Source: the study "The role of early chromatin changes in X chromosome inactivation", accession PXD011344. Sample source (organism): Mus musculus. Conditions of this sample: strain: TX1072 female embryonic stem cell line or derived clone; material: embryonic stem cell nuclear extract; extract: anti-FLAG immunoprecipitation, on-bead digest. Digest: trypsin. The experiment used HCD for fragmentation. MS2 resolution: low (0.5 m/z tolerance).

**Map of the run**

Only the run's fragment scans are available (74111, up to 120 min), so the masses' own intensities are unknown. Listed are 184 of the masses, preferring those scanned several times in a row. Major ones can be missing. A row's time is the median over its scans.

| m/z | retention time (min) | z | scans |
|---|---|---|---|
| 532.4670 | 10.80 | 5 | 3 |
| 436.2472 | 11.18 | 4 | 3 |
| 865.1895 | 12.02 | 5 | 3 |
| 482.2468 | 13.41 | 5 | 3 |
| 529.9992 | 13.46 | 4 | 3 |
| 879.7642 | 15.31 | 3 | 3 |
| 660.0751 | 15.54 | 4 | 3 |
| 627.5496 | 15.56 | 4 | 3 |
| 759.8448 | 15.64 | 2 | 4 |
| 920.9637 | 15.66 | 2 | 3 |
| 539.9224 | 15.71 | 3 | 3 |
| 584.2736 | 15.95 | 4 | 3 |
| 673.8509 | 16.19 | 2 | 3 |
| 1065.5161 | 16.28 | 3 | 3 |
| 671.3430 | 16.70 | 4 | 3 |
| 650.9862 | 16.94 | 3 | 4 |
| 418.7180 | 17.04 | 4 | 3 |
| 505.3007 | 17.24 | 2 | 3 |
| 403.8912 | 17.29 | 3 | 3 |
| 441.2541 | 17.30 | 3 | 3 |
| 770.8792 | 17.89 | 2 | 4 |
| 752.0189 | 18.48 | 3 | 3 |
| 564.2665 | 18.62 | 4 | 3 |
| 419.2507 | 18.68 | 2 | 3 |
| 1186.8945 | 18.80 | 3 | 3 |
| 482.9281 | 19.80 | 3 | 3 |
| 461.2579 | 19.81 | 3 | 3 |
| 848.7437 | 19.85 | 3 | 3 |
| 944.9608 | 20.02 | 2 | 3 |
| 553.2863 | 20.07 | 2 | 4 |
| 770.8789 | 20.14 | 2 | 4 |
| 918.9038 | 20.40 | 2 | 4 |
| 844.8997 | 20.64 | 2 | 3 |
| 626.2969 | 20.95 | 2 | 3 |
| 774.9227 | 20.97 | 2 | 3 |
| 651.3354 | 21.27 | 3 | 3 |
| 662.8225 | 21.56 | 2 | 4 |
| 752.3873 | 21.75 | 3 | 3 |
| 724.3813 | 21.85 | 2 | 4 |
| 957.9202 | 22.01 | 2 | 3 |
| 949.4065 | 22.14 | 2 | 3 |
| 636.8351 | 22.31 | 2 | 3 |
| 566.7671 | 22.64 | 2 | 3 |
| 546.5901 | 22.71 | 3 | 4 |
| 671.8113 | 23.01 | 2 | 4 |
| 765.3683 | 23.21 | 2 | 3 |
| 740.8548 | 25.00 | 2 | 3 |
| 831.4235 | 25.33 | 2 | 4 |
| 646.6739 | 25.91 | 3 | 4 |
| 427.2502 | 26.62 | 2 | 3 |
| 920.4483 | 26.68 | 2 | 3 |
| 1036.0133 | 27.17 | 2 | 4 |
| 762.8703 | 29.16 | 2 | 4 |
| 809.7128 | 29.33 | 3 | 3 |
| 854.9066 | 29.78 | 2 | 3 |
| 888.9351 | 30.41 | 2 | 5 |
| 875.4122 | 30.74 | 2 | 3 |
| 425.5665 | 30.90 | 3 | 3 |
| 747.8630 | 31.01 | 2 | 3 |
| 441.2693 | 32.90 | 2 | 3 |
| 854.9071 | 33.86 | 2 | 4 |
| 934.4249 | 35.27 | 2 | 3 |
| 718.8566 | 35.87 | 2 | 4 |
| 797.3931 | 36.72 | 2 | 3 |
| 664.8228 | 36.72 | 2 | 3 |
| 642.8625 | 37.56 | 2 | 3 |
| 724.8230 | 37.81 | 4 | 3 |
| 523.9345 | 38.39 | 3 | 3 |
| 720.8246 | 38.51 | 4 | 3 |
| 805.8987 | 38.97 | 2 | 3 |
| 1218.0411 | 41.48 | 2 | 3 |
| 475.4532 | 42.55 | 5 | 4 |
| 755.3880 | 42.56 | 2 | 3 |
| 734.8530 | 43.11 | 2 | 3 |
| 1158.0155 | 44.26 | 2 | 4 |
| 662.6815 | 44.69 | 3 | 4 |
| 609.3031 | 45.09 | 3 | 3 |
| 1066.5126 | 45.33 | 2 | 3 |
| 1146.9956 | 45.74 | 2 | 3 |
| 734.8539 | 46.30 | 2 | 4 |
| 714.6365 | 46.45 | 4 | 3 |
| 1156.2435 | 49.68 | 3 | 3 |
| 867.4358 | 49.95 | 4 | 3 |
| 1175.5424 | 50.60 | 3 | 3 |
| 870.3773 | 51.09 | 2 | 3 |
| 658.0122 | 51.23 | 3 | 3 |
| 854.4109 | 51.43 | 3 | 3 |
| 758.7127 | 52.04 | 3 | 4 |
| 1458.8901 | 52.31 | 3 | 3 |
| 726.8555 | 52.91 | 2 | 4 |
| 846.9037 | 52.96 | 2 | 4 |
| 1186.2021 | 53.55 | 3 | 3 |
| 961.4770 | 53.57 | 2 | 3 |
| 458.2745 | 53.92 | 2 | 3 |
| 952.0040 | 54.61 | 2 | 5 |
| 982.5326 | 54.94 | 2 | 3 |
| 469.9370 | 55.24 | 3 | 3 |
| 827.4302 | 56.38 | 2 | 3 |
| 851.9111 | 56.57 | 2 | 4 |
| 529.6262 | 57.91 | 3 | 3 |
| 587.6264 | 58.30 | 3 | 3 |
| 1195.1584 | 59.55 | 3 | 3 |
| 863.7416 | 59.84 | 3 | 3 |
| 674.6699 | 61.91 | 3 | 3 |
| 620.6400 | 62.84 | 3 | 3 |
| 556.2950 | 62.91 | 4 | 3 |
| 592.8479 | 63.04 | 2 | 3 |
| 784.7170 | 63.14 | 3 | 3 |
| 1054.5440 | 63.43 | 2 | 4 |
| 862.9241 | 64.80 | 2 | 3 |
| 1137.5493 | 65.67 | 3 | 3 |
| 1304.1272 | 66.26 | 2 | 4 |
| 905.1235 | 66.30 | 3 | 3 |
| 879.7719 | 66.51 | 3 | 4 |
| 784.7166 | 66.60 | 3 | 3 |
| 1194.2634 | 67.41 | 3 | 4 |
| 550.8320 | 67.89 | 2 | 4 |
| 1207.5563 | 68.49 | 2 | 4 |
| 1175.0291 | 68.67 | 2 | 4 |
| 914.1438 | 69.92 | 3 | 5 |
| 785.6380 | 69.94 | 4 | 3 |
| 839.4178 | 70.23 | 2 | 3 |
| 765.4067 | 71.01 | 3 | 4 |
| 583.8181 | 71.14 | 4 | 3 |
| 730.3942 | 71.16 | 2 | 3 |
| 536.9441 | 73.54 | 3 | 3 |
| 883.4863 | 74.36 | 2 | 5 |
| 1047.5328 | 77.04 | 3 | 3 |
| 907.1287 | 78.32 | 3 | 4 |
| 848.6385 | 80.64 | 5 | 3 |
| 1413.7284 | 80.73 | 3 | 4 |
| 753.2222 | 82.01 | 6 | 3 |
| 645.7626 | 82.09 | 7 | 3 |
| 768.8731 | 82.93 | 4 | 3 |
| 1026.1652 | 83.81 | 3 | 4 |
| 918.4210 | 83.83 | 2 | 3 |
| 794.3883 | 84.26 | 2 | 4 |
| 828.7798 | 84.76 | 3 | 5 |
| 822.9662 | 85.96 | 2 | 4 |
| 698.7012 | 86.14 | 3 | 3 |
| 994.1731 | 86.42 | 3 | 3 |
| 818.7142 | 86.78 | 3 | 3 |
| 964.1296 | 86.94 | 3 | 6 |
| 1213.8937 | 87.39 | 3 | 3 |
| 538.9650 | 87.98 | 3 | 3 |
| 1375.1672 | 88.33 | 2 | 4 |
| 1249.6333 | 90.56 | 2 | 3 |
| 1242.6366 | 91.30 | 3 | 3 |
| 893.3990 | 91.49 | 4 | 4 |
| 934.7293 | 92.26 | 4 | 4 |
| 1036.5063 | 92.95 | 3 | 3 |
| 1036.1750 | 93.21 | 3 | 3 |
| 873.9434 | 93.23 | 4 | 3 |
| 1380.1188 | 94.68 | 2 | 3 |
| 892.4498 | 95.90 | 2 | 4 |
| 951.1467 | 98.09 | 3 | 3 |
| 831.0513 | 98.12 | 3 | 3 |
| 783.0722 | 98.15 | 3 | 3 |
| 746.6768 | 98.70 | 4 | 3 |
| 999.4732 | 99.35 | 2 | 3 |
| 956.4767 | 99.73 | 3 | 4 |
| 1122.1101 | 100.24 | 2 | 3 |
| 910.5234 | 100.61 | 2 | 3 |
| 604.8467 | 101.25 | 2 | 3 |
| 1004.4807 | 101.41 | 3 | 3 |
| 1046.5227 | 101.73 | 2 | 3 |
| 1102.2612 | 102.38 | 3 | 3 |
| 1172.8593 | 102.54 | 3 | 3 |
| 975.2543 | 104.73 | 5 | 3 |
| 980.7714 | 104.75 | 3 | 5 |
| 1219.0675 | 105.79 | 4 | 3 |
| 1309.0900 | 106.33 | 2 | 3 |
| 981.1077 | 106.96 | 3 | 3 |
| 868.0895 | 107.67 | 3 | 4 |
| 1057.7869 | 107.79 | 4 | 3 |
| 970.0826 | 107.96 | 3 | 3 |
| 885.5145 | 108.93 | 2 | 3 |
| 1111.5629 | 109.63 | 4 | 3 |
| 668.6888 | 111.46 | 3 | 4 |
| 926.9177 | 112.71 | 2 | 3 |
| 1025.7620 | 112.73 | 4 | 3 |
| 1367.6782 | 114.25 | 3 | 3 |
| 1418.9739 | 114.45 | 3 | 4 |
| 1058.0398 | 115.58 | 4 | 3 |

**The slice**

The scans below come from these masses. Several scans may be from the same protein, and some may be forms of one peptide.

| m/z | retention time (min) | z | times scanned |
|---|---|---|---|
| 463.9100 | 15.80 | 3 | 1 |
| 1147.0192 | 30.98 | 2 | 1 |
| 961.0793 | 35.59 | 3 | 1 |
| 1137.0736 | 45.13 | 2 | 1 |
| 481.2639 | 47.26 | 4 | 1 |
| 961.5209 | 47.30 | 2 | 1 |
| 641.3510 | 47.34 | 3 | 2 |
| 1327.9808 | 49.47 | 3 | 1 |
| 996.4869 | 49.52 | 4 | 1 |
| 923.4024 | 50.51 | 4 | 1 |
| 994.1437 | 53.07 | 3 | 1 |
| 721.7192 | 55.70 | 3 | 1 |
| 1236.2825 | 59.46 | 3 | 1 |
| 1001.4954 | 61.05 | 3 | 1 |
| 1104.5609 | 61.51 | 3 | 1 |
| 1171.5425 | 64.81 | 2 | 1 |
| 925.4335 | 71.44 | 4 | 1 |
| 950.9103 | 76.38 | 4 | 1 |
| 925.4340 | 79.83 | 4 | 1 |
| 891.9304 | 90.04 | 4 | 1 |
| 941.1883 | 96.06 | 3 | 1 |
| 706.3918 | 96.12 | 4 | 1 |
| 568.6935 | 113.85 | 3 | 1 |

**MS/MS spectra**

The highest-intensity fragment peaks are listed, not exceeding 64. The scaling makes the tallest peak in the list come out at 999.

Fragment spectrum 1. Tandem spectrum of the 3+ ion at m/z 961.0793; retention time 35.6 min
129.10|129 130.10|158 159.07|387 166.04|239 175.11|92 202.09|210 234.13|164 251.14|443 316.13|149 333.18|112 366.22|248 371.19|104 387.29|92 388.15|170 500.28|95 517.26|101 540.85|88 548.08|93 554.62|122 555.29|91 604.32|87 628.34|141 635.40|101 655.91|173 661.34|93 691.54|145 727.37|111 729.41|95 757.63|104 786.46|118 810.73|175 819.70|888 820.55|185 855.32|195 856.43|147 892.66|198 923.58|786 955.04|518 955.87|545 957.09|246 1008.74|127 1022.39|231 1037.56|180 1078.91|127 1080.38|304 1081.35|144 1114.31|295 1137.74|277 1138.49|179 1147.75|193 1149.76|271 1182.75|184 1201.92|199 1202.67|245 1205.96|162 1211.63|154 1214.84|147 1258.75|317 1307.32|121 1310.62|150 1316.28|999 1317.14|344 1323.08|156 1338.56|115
Top hit: IHDLEDDLEMSSDASDASGEEGSRTSK (confident, 99%)
Identified fragments: y1-H2O at 129.10 | y1-NH3 at 130.10 | y2 at 234.13 | b2 at 251.14 | b3 at 366.22 | b9^2 at 540.85 | y6 at 635.40 | y13^2 at 655.91 | y14^2 at 691.54 | b14^2 at 786.46 | parent-H2O^3 at 955.04 | y20^2 at 1022.39 | y10 at 1037.56 | b9 or y21^2 at 1080.38 | y22^2 at 1137.74 | y23^2 at 1201.92 | b10 at 1211.63 | y24^2 at 1258.75 | y13 at 1310.62 | y25^2 at 1316.28

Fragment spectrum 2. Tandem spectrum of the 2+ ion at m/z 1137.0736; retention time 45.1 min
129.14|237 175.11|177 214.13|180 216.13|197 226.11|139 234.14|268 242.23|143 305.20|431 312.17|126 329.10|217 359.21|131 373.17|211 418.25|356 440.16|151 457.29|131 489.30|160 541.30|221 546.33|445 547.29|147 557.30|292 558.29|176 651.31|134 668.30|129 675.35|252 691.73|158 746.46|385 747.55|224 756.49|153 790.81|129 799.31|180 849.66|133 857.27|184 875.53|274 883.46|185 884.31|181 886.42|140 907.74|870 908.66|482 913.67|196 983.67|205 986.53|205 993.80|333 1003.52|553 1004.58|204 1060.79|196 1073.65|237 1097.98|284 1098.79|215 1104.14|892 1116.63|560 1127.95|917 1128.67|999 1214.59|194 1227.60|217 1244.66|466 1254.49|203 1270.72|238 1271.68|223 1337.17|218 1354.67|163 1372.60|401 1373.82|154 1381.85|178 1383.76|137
Top hit: QLSQTQSQQQIQEAEGALASK (confident, 99%)
Identified fragments: y1-H2O at 129.14 | a2 at 214.13 | y2-H2O at 216.13 | y2 at 234.14 | b2 at 242.23 | y3 at 305.20 | b3-NH3 at 312.17 | b3 at 329.10 | y4 at 418.25 | b4-NH3 at 440.16 | b4 at 457.29 | y5 at 489.30 | b5-NH3 at 541.30 | y6 at 546.33 | y6 13C at 547.29 | b5 at 558.29 | b6-H2O at 668.30 | y7 at 675.35 | y8 at 746.46 | y8 13C at 747.55 | b7-NH3 at 756.49 | y9 at 875.53 | b8-H2O at 883.46 | y10-NH3 at 986.53 | y10 at 1003.52 | y10 13C at 1004.58 | y11 at 1116.63 | parent-H2O^2 at 1127.95 | y12-NH3 at 1227.60 | y12 at 1244.66 | b11 at 1270.72 | b11 13C at 1271.68 | y13-H2O at 1354.67 | y13 at 1372.60

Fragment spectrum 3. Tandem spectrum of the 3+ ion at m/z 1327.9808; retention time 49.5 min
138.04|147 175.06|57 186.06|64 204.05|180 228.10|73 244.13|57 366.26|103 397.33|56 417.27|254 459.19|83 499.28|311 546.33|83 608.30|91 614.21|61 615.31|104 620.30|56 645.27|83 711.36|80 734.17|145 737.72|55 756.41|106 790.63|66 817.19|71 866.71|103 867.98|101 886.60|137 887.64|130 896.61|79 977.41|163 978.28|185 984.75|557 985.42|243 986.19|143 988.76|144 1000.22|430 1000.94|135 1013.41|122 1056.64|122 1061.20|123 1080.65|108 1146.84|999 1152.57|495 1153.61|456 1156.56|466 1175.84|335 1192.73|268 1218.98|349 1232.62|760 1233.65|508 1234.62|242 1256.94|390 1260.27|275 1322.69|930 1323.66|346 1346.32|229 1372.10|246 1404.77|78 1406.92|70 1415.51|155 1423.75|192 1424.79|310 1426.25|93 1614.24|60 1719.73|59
Top hit: LTDESPIQENLTEKGNTLPERTSGEPSVNAEIDQNR (probable, 90%)
Identified fragments: y1 at 175.06 | y3 at 417.27 | b4 at 459.19 | b5 at 546.33 | a6 at 615.31 | y5 at 645.27 | b7 at 756.41 | a9 at 985.42 | y18^2 at 1000.22 | b9 at 1013.41 | y19^2 at 1056.64 | y22^2 at 1192.73 | y23^2 or y34^3 at 1256.94 | y25^2 at 1372.10 | y29^2 at 1614.24

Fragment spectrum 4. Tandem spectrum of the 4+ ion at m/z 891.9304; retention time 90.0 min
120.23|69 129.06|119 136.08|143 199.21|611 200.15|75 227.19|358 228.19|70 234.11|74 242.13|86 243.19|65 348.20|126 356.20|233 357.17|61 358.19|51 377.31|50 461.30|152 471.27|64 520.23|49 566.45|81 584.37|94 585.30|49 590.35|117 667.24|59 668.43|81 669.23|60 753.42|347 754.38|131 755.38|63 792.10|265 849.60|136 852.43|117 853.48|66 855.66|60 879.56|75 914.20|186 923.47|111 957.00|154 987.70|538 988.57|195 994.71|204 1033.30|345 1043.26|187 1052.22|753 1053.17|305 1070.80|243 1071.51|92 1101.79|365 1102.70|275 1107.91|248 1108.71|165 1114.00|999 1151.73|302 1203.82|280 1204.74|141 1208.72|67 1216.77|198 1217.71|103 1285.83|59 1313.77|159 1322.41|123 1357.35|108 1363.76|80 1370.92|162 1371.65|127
Top hit: LLEIDLKNGYGFVEFEDSRDADDAVYELNSK (confident, 99%)
Identified fragments: F immonium at 120.23 | y1-H2O at 129.06 | Y immonium at 136.08 | a2 at 199.21 | b2 at 227.19 | y2 at 234.11 | y3 at 348.20 | b3 at 356.20 | b3 13C at 357.17 | y6^2 at 377.31 | y4 at 461.30 | b5 at 584.37 | b5 13C at 585.30 | y5 at 590.35 | y6 at 753.42 | y6 13C at 754.38 | y14^2 at 792.10 | y15^2 at 849.60 | y7 at 852.43 | y7 13C at 853.48 | y16^2 or y24^3 at 914.20 | y8 at 923.47 | y25^3 at 957.00 | y17^2 at 987.70 | y26^3 at 994.71 | y27^3 at 1033.30 | y18^2 at 1052.22 | y28^3 at 1070.80 | y19^2 at 1101.79 | b19^2 or y29^3 at 1114.00 | y21^2 at 1203.82 | b11 at 1216.77 | b11 13C at 1217.71 | y23^2 at 1313.77 | b24^2 at 1357.35 | b12 at 1363.76 | y24^2 at 1370.92

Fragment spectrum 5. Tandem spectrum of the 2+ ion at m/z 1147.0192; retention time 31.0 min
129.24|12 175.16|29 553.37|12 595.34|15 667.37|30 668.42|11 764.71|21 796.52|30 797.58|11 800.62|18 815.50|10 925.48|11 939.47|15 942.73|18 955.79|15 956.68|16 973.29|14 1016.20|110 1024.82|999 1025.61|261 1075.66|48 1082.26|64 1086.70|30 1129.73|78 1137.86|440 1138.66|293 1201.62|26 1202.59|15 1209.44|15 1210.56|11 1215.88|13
Top hit: EDHGRGYFEYIEENKYSR via the M+1 peak (probable, 85%) or EDHGRGYFEYIEEDKYSR (unlikely, 5%)
Different peptides fit this precursor.
Identified fragments (best match): y1 at 175.16 | y4 at 553.37 | b5 at 595.34 | y5 at 667.37 | y5 13C at 668.42 | y6 at 796.52 | y6 13C at 797.58 | y7 at 925.48 | b16^2 or y16-NH3^2 at 1016.20 | y16^2 at 1024.82 | y17^2 at 1082.26 | parent-H2O^2 at 1137.86 | y9 at 1201.62 | y9 13C at 1202.59

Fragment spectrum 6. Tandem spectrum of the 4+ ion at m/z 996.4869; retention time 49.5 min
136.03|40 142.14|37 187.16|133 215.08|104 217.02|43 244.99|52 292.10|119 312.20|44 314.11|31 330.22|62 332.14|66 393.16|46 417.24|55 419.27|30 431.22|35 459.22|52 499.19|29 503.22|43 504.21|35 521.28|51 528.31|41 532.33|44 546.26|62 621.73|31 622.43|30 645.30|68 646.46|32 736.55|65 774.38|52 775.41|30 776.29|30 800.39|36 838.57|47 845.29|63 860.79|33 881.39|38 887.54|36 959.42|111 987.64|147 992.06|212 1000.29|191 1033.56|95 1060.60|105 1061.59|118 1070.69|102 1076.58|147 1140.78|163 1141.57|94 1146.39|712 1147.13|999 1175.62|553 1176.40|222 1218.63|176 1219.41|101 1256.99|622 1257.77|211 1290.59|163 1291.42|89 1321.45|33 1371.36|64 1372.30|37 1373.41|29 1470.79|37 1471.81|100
Top hit: LTDESPIQENLTEKGNTLPERTSGEPSVNAEIDQNR via the M+1 peak (possible, 45%) or LTDESPIQENLTEKGNTLPER(+0.98)TSGEPSVNAEIDQNR (unlikely, 25%) or LTDESPIQENLTEKGN(+0.98)TLPERTSGEPSVNAEIDQNR (unlikely, 10%) or something unlisted (unlikely, 20%)
Identified fragments (best match): a2 at 187.16 | b2 at 215.08 | b3-H2O at 312.20 | b3 at 330.22 | y3 at 417.24 | a4 at 431.22 | b4 at 459.22 | b5-H2O at 528.31 | y4 at 532.33 | b5 at 546.26 | y5 at 645.30 | y5 13C at 646.46 | y6 at 774.38 | y6 13C at 775.41 | y7 at 845.29 | y8 at 959.42 | parent-H2O^4 at 992.06 | y18^2 at 1000.29 | y28^3 at 1033.56 | y29^3 at 1076.58 | y31^3 at 1146.39 | y32^3 at 1175.62 | y33^3 at 1218.63 | y23^2 or y34^3 at 1256.99 | y35^3 at 1290.59 | y24^2 at 1321.45 | b13 at 1470.79

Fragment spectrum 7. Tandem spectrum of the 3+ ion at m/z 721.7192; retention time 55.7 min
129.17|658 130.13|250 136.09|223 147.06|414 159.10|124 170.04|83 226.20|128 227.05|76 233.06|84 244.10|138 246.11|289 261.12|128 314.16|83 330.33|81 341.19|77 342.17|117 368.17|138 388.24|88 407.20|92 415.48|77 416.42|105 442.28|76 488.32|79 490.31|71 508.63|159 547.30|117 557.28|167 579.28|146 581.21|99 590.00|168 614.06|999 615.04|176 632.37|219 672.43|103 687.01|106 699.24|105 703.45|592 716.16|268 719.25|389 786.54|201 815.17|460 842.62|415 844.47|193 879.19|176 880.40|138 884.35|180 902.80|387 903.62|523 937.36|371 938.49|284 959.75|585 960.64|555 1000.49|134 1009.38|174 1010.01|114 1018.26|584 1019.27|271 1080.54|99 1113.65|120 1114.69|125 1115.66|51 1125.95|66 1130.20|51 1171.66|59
Top hit: KDYQSEADLPIRSPFGIVK (confident, 99%)
Identified fragments: y1-H2O at 129.17 | Y immonium at 136.09 | y1 at 147.06 | b2 at 244.10 | y2 at 246.11 | y3-H2O at 341.19 | y3-NH3 at 342.17 | b3 at 407.20 | y4 at 416.42 | y10^2 at 557.28 | y11^2 at 614.06 | y15^2 at 815.17 | y16^2 at 879.19 | b16^2 at 902.80 | y8 at 903.62 | b8 at 937.36 | b8 13C at 938.49 | b17^2 at 959.75 | y18^2 at 1018.26 | y10 at 1113.65

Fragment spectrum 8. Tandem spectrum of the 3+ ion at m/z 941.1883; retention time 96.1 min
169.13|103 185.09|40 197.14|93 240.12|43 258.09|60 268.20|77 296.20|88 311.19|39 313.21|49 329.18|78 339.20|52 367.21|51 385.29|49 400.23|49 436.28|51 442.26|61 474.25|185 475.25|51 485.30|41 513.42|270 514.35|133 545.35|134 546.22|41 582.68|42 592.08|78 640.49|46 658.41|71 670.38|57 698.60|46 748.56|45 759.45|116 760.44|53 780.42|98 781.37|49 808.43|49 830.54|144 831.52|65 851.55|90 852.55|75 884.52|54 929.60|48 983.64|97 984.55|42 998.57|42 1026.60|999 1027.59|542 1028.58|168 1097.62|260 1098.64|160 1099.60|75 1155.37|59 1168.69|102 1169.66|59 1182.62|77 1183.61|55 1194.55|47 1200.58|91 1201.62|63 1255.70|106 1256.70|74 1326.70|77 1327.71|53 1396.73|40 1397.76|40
Top hit: LAQEAPGLAFTTPVVASAAPVATLAPTTR (confident, 99%)
Identified fragments: b2 at 185.09 | y2-H2O at 258.09 | b3-NH3 at 296.20 | b3 at 313.21 | b4 at 442.26 | y4 at 474.25 | y4 13C at 475.25 | a5 at 485.30 | b5 at 513.42 | y5 at 545.35 | y5 13C at 546.22 | y6 at 658.41 | b15^2 at 748.56 | y7 at 759.45 | y7 13C at 760.44 | b8 at 780.42 | b8 13C at 781.37 | y8 at 830.54 | y8 13C at 831.52 | b9 at 851.55 | y9 at 929.60 | b10 at 998.57 | y10 at 1026.60 | y10 13C at 1027.59 | y11 at 1097.62 | y11 13C at 1098.64 | b11 at 1099.60 | y24^2 at 1155.37 | y12 at 1168.69 | y12 13C at 1169.66 | b12-H2O at 1182.62 | b12 at 1200.58 | b12 13C at 1201.62 | y13 at 1255.70 | y13 13C at 1256.70 | y14 at 1326.70 | y14 13C at 1327.71 | b14 at 1396.73 | b14 13C at 1397.76

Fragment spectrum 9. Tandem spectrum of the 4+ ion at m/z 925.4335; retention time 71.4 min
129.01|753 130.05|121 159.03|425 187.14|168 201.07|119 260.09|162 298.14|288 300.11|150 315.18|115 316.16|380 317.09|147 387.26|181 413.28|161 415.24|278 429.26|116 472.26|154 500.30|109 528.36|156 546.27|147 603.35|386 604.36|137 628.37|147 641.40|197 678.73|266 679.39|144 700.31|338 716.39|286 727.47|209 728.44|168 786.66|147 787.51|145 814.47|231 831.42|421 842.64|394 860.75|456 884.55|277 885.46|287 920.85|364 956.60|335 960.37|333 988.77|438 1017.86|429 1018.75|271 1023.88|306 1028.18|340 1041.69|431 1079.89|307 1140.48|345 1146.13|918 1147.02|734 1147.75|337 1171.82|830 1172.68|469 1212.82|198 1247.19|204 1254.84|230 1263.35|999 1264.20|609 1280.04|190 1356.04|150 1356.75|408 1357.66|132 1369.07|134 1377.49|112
Top hit: ADLM(+15.99)DRLQAALDNEAGGRPAMEPGN(+0.98)GSLDLGGDAAGR (possible, 40%) or ADLM(+15.99)DRLQ(+0.98)AALDNEAGGRPAMEPGNGSLDLGGDAAGR (unlikely, 30%) or ADLM(+15.99)DRLQAALDN(+0.98)EAGGRPAMEPGNGSLDLGGDAAGR (unlikely, 10%) or something unlisted (unlikely, 20%)
The doubt is over which residue is modified.
Identified fragments (best match): a2 at 159.03 | b2 at 187.14 | b3 at 300.11 | b4-H2O at 429.26 | y5-NH3 at 472.26 | y6-H2O at 528.36 | y6 at 546.27 | y7 at 603.35 | y7 13C at 604.36 | y15^2 at 679.39 | b6-H2O at 700.31 | y8 at 716.39 | b7-NH3 or y9-NH3 at 814.47 | y9 or b7 at 831.42 | parent-H2O^4 at 920.85 | b20^2 at 1041.69 | b22^2 or y35^3 at 1171.82 | b27-H2O^2 at 1369.07

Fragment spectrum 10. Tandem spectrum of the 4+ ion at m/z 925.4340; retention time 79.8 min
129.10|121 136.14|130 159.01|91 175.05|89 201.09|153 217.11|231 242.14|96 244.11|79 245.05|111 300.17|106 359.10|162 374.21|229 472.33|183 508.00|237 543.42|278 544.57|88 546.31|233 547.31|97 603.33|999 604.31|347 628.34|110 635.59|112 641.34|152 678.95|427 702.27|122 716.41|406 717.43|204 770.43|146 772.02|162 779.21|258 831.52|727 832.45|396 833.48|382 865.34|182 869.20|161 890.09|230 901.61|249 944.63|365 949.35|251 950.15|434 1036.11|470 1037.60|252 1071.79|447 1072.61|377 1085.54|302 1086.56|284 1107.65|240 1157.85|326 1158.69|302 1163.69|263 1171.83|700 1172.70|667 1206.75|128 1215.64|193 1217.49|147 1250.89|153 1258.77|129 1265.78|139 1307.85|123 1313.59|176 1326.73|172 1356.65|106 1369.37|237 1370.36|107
Top hit: ADLMDRLQAALDN(+0.98)EAGGRPAM(+15.99)EPGNGSLDLGGDAAGR (possible, 60%) or ADLMDRLQAALDNEAGGRPAM(+15.99)EPGN(+0.98)GSLDLGGDAAGR (unlikely, 15%) or ADLMDRLQ(+0.98)AALDNEAGGRPAM(+15.99)EPGNGSLDLGGDAAGR (unlikely, 5%) or something unlisted (unlikely, 20%)
The doubt is over which residue is modified.
Identified fragments (best match): y1 at 175.05 | b3 at 300.17 | y4 at 374.21 | b8^2 or y5-NH3 at 472.33 | b9^2 at 508.00 | b10^2 at 543.42 | y6 or b5 at 546.31 | y7 at 603.33 | y7 13C at 604.31 | y15^2 at 678.95 | b6 at 702.27 | y8 at 716.41 | y8 13C at 717.43 | y9 at 831.52 | y9 13C at 832.45 | y10 at 944.63 | b18^2 at 950.15 | y22^2 at 1036.11 | y23^2 at 1071.79 | b10 at 1085.54 | b21^2 at 1107.65 | y35^3 or b22^2 at 1171.83 | y27^2 at 1307.85 | b12 at 1313.59 | y15 at 1356.65

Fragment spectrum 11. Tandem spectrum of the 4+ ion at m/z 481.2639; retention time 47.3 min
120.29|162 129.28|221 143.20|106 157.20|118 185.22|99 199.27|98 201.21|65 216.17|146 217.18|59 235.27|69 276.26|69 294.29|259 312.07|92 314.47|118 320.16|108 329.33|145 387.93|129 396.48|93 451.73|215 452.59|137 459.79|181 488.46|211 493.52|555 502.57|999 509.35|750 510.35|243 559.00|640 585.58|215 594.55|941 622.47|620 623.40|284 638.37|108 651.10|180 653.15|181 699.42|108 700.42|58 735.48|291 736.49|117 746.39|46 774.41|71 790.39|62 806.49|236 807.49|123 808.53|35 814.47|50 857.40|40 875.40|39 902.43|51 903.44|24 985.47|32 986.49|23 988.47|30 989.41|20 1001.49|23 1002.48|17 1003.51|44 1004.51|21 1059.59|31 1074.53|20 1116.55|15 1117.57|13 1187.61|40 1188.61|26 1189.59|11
Top hit: KGTSREDQTLALLSQFK (confident, 99%)
Identified fragments: F immonium at 120.29 | y2-H2O at 276.26 | y2 at 294.29 | b7^2 at 387.93 | b9-H2O^2 at 493.52 | b9^2 at 502.57 | y4 at 509.35 | y4 13C at 510.35 | b10^2 at 559.00 | b11-H2O^2 at 585.58 | b11^2 at 594.55 | y5 at 622.47 | y5 13C at 623.40 | b12^2 at 651.10 | y6 at 735.48 | y6 13C at 736.49 | b7 at 774.41 | y7 at 806.49 | y7 13C at 807.49 | b8 at 902.43 | b8 13C at 903.44 | b9-H2O at 985.47 | b9 at 1003.51 | b9 13C at 1004.51 | b10 at 1116.55 | b10 13C at 1117.57 | b11 at 1187.61 | b11 13C at 1188.61

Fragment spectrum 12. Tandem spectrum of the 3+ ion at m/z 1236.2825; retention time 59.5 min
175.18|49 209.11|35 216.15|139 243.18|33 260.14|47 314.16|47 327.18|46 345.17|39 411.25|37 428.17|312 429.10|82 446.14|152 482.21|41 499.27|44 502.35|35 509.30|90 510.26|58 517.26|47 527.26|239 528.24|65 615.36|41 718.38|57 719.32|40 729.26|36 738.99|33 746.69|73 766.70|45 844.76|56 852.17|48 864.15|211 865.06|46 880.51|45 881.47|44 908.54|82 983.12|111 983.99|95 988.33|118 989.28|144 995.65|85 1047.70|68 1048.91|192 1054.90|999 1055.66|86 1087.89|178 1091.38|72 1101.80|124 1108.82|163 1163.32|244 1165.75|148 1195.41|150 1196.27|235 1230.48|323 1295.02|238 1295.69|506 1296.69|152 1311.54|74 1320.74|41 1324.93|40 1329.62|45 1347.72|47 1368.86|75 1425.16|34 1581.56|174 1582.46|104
Top hit: NTETVPSQ(+0.98)NNSGSSSPVFNFRHPLLSPGGPQSPLR (unlikely, 30%) or NTETVPSQNNSGSSSPVFNFRHPLLSPGGPQSPLR via the M+1 peak (unlikely, 25%) or NTETVPSQNNSGSSSPVFN(+0.98)FRHPLLSPGGPQSPLR (unlikely, 5%) or NTETVPSQNN(+0.98)SGSSSPVFNFRHPLLSPGGPQSPLR (unlikely, 5%) or something unlisted (unlikely, 35%)
Identified fragments (best match): y1 at 175.18 | b2 at 216.15 | b3-H2O at 327.18 | b3 at 345.17 | b4-H2O at 428.17 | b4-H2O 13C at 429.10 | b4 at 446.14 | a5 at 517.26 | b5-H2O at 527.26 | b7 at 729.26 | y9 at 908.54 | y10 at 995.65 | b20^2 or y30-H2O^3 at 1048.91 | y30^3 at 1054.90 | y31^3 at 1087.89 | y20^2 or y11 at 1108.82 | b22^2 or y22^2 at 1195.41 | y25^2 at 1311.54 | b25-H2O^2 at 1347.72 | y27^2 at 1425.16 | y30^2 at 1581.56

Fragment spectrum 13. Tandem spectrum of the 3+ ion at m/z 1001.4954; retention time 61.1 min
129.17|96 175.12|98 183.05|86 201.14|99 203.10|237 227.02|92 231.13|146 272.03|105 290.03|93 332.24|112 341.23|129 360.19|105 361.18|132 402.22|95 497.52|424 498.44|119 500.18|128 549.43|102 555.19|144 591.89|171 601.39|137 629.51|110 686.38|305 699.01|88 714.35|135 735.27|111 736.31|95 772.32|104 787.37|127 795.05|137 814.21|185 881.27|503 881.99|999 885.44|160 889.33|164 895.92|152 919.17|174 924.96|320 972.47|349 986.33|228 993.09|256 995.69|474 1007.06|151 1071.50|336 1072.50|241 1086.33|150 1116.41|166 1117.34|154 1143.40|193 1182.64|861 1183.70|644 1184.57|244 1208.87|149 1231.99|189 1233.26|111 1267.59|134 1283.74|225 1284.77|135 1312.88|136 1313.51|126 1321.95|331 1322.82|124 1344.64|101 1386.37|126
Top hit: FSHQTLQQTPMMGTMTPLSAQGVQAGVR (confident, 99%)
Identified fragments: y1 at 175.12 | y4 at 402.22 | b4 at 500.18 | y12^2 at 591.89 | b5 at 601.39 | y7 at 686.38 | y14-H2O^2 at 699.01 | b6 at 714.35 | y16^2 at 787.37 | b14^2 at 795.05 | y9 at 885.44 | y10 at 972.47 | parent-H2O^3 at 995.69 | b18-H2O^2 at 1007.06 | b9 at 1071.50 | b9 13C at 1072.50 | y12 at 1182.64 | y12 13C at 1183.70 | y13 at 1283.74 | y13 13C at 1284.77

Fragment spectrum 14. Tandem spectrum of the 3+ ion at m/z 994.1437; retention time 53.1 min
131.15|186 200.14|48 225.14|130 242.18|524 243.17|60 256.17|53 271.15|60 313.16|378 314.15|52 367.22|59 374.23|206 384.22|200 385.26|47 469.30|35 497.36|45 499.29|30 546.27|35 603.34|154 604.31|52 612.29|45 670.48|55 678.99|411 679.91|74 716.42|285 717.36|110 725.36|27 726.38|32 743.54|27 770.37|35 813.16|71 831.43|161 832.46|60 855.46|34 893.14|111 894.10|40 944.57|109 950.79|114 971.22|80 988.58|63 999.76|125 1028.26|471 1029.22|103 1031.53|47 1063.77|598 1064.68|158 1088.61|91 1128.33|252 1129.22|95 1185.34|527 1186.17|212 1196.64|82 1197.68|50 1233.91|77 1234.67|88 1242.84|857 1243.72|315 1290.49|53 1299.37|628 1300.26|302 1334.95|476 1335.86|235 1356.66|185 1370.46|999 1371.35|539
Top hit: LQAALDNEAGGRPAMEPGNGSLDLGGDAAGR (confident, 99%)
Identified fragments: b2-NH3 at 225.14 | b2 at 242.18 | b3 at 313.16 | b4-NH3 at 367.22 | y4 at 374.23 | b4 at 384.22 | b4 13C at 385.26 | a5 at 469.30 | b5 at 497.36 | y6 at 546.27 | y7 at 603.34 | y7 13C at 604.31 | b6 at 612.29 | y15^2 at 678.99 | y8 at 716.42 | y8 13C at 717.36 | b7 at 726.38 | y16^2 at 743.54 | b16^2 at 813.16 | y9 at 831.43 | y9 13C at 832.46 | b8 at 855.46 | y19^2 at 893.14 | y10 at 944.57 | y30-H2O^3 or y30-NH3^3 at 950.79 | y20^2 at 971.22 | y21^2 at 999.76 | y22^2 at 1028.26 | y11 at 1031.53 | y23^2 at 1063.77 | y12 at 1088.61 | y24^2 at 1128.33 | y25^2 at 1185.34 | b12 at 1196.64 | b12 13C at 1197.68 | y26^2 at 1242.84 | y27^2 at 1299.37 | y28^2 at 1334.95 | y15 at 1356.66 | y29^2 at 1370.46

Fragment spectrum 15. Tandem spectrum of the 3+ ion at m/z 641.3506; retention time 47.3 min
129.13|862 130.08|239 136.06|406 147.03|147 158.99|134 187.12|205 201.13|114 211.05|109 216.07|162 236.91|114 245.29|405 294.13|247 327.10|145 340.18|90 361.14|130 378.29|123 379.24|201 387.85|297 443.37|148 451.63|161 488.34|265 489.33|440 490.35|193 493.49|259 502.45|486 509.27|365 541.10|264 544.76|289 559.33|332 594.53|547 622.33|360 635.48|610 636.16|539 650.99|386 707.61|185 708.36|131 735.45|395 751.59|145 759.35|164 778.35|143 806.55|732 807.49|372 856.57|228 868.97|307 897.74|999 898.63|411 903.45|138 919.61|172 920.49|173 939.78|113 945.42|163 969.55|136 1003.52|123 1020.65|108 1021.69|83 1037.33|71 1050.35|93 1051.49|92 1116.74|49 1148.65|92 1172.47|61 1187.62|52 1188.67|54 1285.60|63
The same neutral mass as scan 11, in a different charge state and at about the same time. Shared peaks include that scan's b11, b11^2, b12^2, y2, y4, y5, y6 and y7.
Top hit: KGTSREDQTLALLSQFK (confident, 99%)
Identified fragments: y1-H2O at 129.13 | y1 at 147.03 | y2 at 294.13 | b7^2 at 387.85 | b9^2 at 502.45 | y4 at 509.27 | b11^2 at 594.53 | y5 at 622.33 | parent-H2O^3 at 635.48 | b12^2 at 650.99 | b13^2 at 707.61 | y6 at 735.45 | y7 at 806.55 | y7 13C at 807.49 | y15^2 at 868.97 | y16^2 at 897.74 | y8 at 919.61 | b9 at 1003.52 | y9 at 1020.65 | y9 13C at 1021.69 | b10 at 1116.74 | y10 at 1148.65 | b11 at 1187.62

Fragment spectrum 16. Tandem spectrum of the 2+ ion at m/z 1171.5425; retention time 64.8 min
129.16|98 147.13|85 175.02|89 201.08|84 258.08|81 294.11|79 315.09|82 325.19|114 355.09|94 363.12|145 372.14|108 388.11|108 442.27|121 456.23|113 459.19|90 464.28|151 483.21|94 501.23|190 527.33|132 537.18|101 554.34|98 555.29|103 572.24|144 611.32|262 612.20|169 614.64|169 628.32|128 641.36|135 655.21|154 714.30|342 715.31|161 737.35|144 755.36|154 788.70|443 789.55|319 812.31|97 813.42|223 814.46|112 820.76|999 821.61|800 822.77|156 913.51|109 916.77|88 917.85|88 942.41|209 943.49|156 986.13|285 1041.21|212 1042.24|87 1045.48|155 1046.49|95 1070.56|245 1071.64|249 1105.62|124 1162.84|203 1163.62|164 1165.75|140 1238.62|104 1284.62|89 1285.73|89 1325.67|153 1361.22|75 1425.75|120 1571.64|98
Top hit: LSGNEATVGNDTLQEVCFTSEK (confident, 98%)
Identified fragments: y1-H2O at 129.16 | y1 at 147.13 | b2 at 201.08 | b3 at 258.08 | b4-NH3 at 355.09 | y3 at 363.12 | b4 at 372.14 | y4 at 464.28 | b5-H2O at 483.21 | b5 at 501.23 | b6-H2O at 554.34 | b6-NH3 at 555.29 | b6 at 572.24 | y5 at 611.32 | y6 at 714.30 | y6 13C at 715.31 | b8-NH3 at 755.36 | b9-NH3 at 812.31 | y7 at 813.42 | y7 13C at 814.46 | y8 at 942.41 | b10 at 943.49 | y18^2 at 986.13 | y9 at 1070.56 | y20^2 at 1071.64 | parent-H2O^2 at 1162.84 | y11 at 1284.62 | y11 13C at 1285.73

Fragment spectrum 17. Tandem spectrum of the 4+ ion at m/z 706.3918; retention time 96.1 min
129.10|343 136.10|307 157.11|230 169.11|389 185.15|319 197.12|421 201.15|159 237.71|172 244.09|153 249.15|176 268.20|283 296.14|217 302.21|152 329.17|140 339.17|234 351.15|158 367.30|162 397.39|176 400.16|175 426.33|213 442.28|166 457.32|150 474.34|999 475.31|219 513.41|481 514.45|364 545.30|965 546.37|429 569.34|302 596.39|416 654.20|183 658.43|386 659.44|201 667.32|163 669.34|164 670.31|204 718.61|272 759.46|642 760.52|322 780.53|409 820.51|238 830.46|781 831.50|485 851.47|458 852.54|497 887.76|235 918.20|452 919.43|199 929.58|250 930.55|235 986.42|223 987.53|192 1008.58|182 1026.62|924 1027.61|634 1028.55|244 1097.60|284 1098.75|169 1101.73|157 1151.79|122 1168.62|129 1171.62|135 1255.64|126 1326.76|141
Top hit: LAQEAPGLAFTTPVVASAAPVATLAPTTR via the M+1 peak (confident, 99%)
Identified fragments: a2 or y1-H2O at 157.11 | b2 at 185.15 | y4^2 at 237.71 | b3-NH3 at 296.14 | b9^2 at 426.33 | b4 at 442.28 | y4-NH3 at 457.32 | y4 at 474.34 | y4 13C at 475.31 | b5 at 513.41 | y5 at 545.30 | y5 13C at 546.37 | y6 at 658.43 | y6 13C at 659.44 | b7 at 667.32 | y7 at 759.46 | y7 13C at 760.52 | b8 at 780.53 | y8 at 830.46 | y8 13C at 831.50 | b9 at 851.47 | y9 at 929.58 | y20^2 at 986.42 | y10-H2O at 1008.58 | y10 at 1026.62 | y10 13C at 1027.61 | y11 at 1097.60 | y11 13C at 1098.75 | y12 at 1168.62 | y13 at 1255.64 | y14 at 1326.76

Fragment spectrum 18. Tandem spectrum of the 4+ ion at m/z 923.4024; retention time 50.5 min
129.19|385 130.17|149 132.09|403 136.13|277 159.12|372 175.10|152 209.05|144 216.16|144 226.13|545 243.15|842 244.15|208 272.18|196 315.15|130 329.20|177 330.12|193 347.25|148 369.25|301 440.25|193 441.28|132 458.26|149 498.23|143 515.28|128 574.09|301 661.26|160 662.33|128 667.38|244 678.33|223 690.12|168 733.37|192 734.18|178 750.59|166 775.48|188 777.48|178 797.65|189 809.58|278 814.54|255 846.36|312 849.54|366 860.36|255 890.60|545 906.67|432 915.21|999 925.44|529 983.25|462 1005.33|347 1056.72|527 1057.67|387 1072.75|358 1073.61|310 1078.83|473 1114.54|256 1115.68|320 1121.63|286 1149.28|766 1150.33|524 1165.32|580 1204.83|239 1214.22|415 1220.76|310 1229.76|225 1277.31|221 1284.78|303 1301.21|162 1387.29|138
Top hit: NQSQGYNQW(+31.99)QQGQFWGQKPWSQHYHQGYY (unlikely, 35%) or something unlisted (likely, 65%)
Identified fragments: Y immonium at 136.13 | W immonium at 159.12 | b2-NH3 at 226.13 | b2 at 243.15 | b3 at 330.12 | b4-H2O at 440.25 | b4 at 458.26 | b5-NH3 at 498.23 | b5 at 515.28 | b6-NH3 at 661.26 | y5 at 667.38 | b6 at 678.33 | y11^2 at 733.37 | y12^2 at 797.65 | y15^2 at 983.25 | y23^3 at 1005.33 | y16^2 at 1056.72 | y25^3 at 1078.83 | y18^2 at 1149.28 | y20^2 at 1277.31

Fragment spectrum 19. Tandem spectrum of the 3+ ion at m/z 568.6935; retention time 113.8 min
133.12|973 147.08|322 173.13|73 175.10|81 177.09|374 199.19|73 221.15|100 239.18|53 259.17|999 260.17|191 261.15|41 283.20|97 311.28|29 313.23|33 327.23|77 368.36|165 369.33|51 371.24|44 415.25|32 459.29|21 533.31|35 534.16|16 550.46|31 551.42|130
Top hit: no peptide assigned

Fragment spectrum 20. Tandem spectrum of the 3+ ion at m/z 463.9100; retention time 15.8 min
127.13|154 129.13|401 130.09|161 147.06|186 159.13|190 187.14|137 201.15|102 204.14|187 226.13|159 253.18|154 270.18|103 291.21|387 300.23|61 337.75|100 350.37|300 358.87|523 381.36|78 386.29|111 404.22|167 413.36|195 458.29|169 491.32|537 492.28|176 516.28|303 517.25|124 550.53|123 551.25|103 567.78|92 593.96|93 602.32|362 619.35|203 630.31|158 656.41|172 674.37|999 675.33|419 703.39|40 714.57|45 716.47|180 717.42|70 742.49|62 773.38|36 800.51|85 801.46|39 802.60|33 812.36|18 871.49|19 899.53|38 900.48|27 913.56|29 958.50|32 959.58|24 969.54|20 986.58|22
Top hit: LRMDTGPQSLSGK (confident, 99%)
Identified fragments: y1-H2O at 129.13 | y1 at 147.06 | y2-NH3 at 187.14 | b3^2 at 201.15 | y2 at 204.14 | b2-NH3 at 253.18 | b2 at 270.18 | y3 at 291.21 | b6^2 at 337.75 | y7^2 at 358.87 | b7^2 or y4-H2O at 386.29 | y4 at 404.22 | parent-H2O^3 at 458.29 | y5 at 491.32 | y5 13C at 492.28 | b4 at 516.28 | b4 13C at 517.25 | b10^2 at 550.53 | b11^2 at 593.96 | y6-NH3 at 602.32 | y6 at 619.35 | y12-NH3^2 or y12-H2O^2 at 630.31 | b6 at 674.37 | b6 13C at 675.33 | y7 at 716.47 | y7 13C at 717.42 | y8 at 773.38 | b8 at 899.53 | b8 13C at 900.48 | b9 at 986.58

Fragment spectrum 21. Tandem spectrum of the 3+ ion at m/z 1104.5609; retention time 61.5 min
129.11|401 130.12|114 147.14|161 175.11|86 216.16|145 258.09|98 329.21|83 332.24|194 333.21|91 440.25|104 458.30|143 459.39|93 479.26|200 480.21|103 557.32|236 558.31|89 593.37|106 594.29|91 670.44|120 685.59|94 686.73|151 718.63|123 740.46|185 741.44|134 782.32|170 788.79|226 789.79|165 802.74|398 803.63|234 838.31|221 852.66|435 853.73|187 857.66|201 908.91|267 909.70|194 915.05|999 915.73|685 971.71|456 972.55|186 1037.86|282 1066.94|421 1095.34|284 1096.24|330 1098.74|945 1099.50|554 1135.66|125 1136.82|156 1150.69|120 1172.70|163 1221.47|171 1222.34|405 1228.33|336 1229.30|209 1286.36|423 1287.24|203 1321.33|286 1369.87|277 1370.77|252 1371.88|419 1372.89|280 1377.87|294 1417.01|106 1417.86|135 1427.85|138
Top hit: ISKEVLADRPLFPHVLCHNCAVEFNFGQK (confident, 99%)
Identified fragments: y1-H2O at 129.11 | y1 at 147.14 | y2-NH3 at 258.09 | b3 at 329.21 | y3 at 332.24 | b4-H2O at 440.25 | b4 at 458.30 | y4 at 479.26 | b5 at 557.32 | b5 13C at 558.31 | y5 at 593.37 | b6 at 670.44 | b12^2 at 685.59 | y6 at 740.46 | b21^3 at 782.32 | b14^2 at 802.74 | b16^2 at 908.91 | y17^2 at 971.71 | y28^3 at 1066.94 | parent-H2O^3 at 1098.74 | y20^2 at 1150.69 | b21^2 at 1172.70 | b22^2 at 1222.34 | y21^2 at 1228.33 | y22^2 at 1286.36 | b12 at 1369.87 | b12 13C at 1370.77 | b25^2 at 1417.01 | y25^2 at 1427.85

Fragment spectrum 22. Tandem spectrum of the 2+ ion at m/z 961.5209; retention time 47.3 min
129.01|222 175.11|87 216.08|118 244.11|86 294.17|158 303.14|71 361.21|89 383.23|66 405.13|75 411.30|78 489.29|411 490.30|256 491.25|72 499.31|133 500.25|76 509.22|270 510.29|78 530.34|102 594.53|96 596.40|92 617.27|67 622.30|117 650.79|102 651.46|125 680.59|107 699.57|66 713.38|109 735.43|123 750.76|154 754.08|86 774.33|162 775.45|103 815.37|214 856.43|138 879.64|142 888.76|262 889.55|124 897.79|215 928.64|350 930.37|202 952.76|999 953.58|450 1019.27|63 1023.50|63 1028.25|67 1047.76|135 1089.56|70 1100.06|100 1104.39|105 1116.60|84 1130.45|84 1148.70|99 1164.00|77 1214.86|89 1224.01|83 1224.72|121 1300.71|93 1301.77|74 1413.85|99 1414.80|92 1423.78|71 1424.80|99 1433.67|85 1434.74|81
The same neutral mass as scan 11, in a different charge state and at about the same time. The peaks in common include scan 11's b7, b10, b12^2, y2, y4, y5 and y6.
Top hit: KGTSREDQTLALLSQFK (confident, 99%)
Identified fragments: y1-H2O at 129.01 | y2 at 294.17 | y3-NH3 at 405.13 | y4 at 509.22 | y4 13C at 510.29 | b5 at 530.34 | y5 at 622.30 | b12^2 at 650.79 | y6 at 735.43 | b7 at 774.33 | b7 13C at 775.45 | parent-H2O^2 at 952.76 | b10 at 1116.60 | y10 at 1148.70 | b12 at 1300.71 | b12 13C at 1301.77 | b13 at 1413.85 | b13 13C at 1414.80

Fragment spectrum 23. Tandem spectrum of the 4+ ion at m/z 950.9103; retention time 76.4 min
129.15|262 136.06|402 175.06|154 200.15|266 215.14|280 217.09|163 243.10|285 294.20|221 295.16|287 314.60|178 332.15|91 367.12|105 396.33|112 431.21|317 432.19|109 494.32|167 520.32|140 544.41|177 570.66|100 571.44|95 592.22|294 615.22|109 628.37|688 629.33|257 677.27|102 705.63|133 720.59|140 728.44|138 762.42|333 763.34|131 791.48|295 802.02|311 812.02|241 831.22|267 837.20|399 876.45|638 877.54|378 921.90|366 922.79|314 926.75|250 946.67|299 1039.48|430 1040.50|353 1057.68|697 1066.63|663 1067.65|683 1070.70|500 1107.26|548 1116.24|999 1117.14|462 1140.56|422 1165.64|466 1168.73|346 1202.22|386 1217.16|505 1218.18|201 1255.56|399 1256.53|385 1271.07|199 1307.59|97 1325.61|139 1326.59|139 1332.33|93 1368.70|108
Top hit: unknown

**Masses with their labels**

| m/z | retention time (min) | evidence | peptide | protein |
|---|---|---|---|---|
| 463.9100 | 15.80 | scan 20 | LRMDTGPQSLSGK | Gtf2f1 |
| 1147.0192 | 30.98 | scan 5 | EDHGRGYFEYIEENKYSR via the M+1 peak | Hnrnpu |
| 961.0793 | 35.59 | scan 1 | IHDLEDDLEMSSDASDASGEEGSRTSK | Gtf2f1 |
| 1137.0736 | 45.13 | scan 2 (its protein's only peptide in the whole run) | QLSQTQSQQQIQEAEGALASK | Tcf7l1 (rests on one peptide) |
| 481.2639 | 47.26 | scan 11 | KGTSREDQTLALLSQFK | Cwc27 |
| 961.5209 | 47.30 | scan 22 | KGTSREDQTLALLSQFK | Cwc27 |
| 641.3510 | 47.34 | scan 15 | KGTSREDQTLALLSQFK | Cwc27 |
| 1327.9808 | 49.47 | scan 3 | LTDESPIQENLTEKGNTLPERTSGEPSVNAEIDQNR | Rif1 |
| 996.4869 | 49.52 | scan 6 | LTDESPIQENLTEKGNTLPERTSGEPSVNAEIDQNR via the M+1 peak (only a guess) | Rif1, if the peptide is right |
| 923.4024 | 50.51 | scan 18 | NQSQGYNQW(+31.99)QQGQFWGQKPWSQHYHQGYY (only a guess) | Hnrnpu, if the peptide is right |
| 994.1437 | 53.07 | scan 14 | LQAALDNEAGGRPAMEPGNGSLDLGGDAAGR | Hnrnpu |
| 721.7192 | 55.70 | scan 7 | KDYQSEADLPIRSPFGIVK | Znf638 |
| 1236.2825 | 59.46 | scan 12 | NTETVPSQ(+0.98)NNSGSSSPVFNFRHPLLSPGGPQSPLR (only a guess) | Camsap3, if the peptide is right |
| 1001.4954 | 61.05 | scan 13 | FSHQTLQQTPMMGTMTPLSAQGVQAGVR | Med12 |
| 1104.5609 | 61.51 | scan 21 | ISKEVLADRPLFPHVLCHNCAVEFNFGQK | Hnrnpu |
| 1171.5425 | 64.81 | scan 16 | LSGNEATVGNDTLQEVCFTSEK | Rif1 |
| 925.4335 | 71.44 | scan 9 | ADLM(+15.99)DRLQAALDNEAGGRPAMEPGN(+0.98)GSLDLGGDAAGR (only a guess) | Hnrnpu, if the peptide is right |
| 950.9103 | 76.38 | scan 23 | unlabelled | - |
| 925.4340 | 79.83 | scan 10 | ADLMDRLQAALDN(+0.98)EAGGRPAM(+15.99)EPGNGSLDLGGDAAGR (uncertain) | Hnrnpu, if the peptide is right |
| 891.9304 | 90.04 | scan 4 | LLEIDLKNGYGFVEFEDSRDADDAVYELNSK | Srsf6 |
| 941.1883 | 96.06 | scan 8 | LAQEAPGLAFTTPVVASAAPVATLAPTTR | Camsap3 |
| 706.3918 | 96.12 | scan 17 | LAQEAPGLAFTTPVVASAAPVATLAPTTR via the M+1 peak | Camsap3 |
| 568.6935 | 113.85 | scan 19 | unlabelled | - |

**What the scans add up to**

- Scans 1 and 20: 2 peptides of General transcription factor IIF subunit 1 (Gtf2f1, Q3THK3). These scans cover residues 207-233 and 423-435 of its 508 residues.
- Scans 3 and 16: 2 peptides of Telomere-associated protein RIF1 (Rif1, Q6PR54). These scans cover residues 1453-1488 and 2049-2070 of its 2419 residues. Scan 6 may belong here too.
- Scans 5, 14 and 21: 3 peptides of Heterogeneous nuclear ribonucleoprotein U (Hnrnpu, Q8VEK3). These scans cover residues 38-68, 227-244 and 410-438 of its 800 residues. Scans 9, 10 and 18 may belong here too.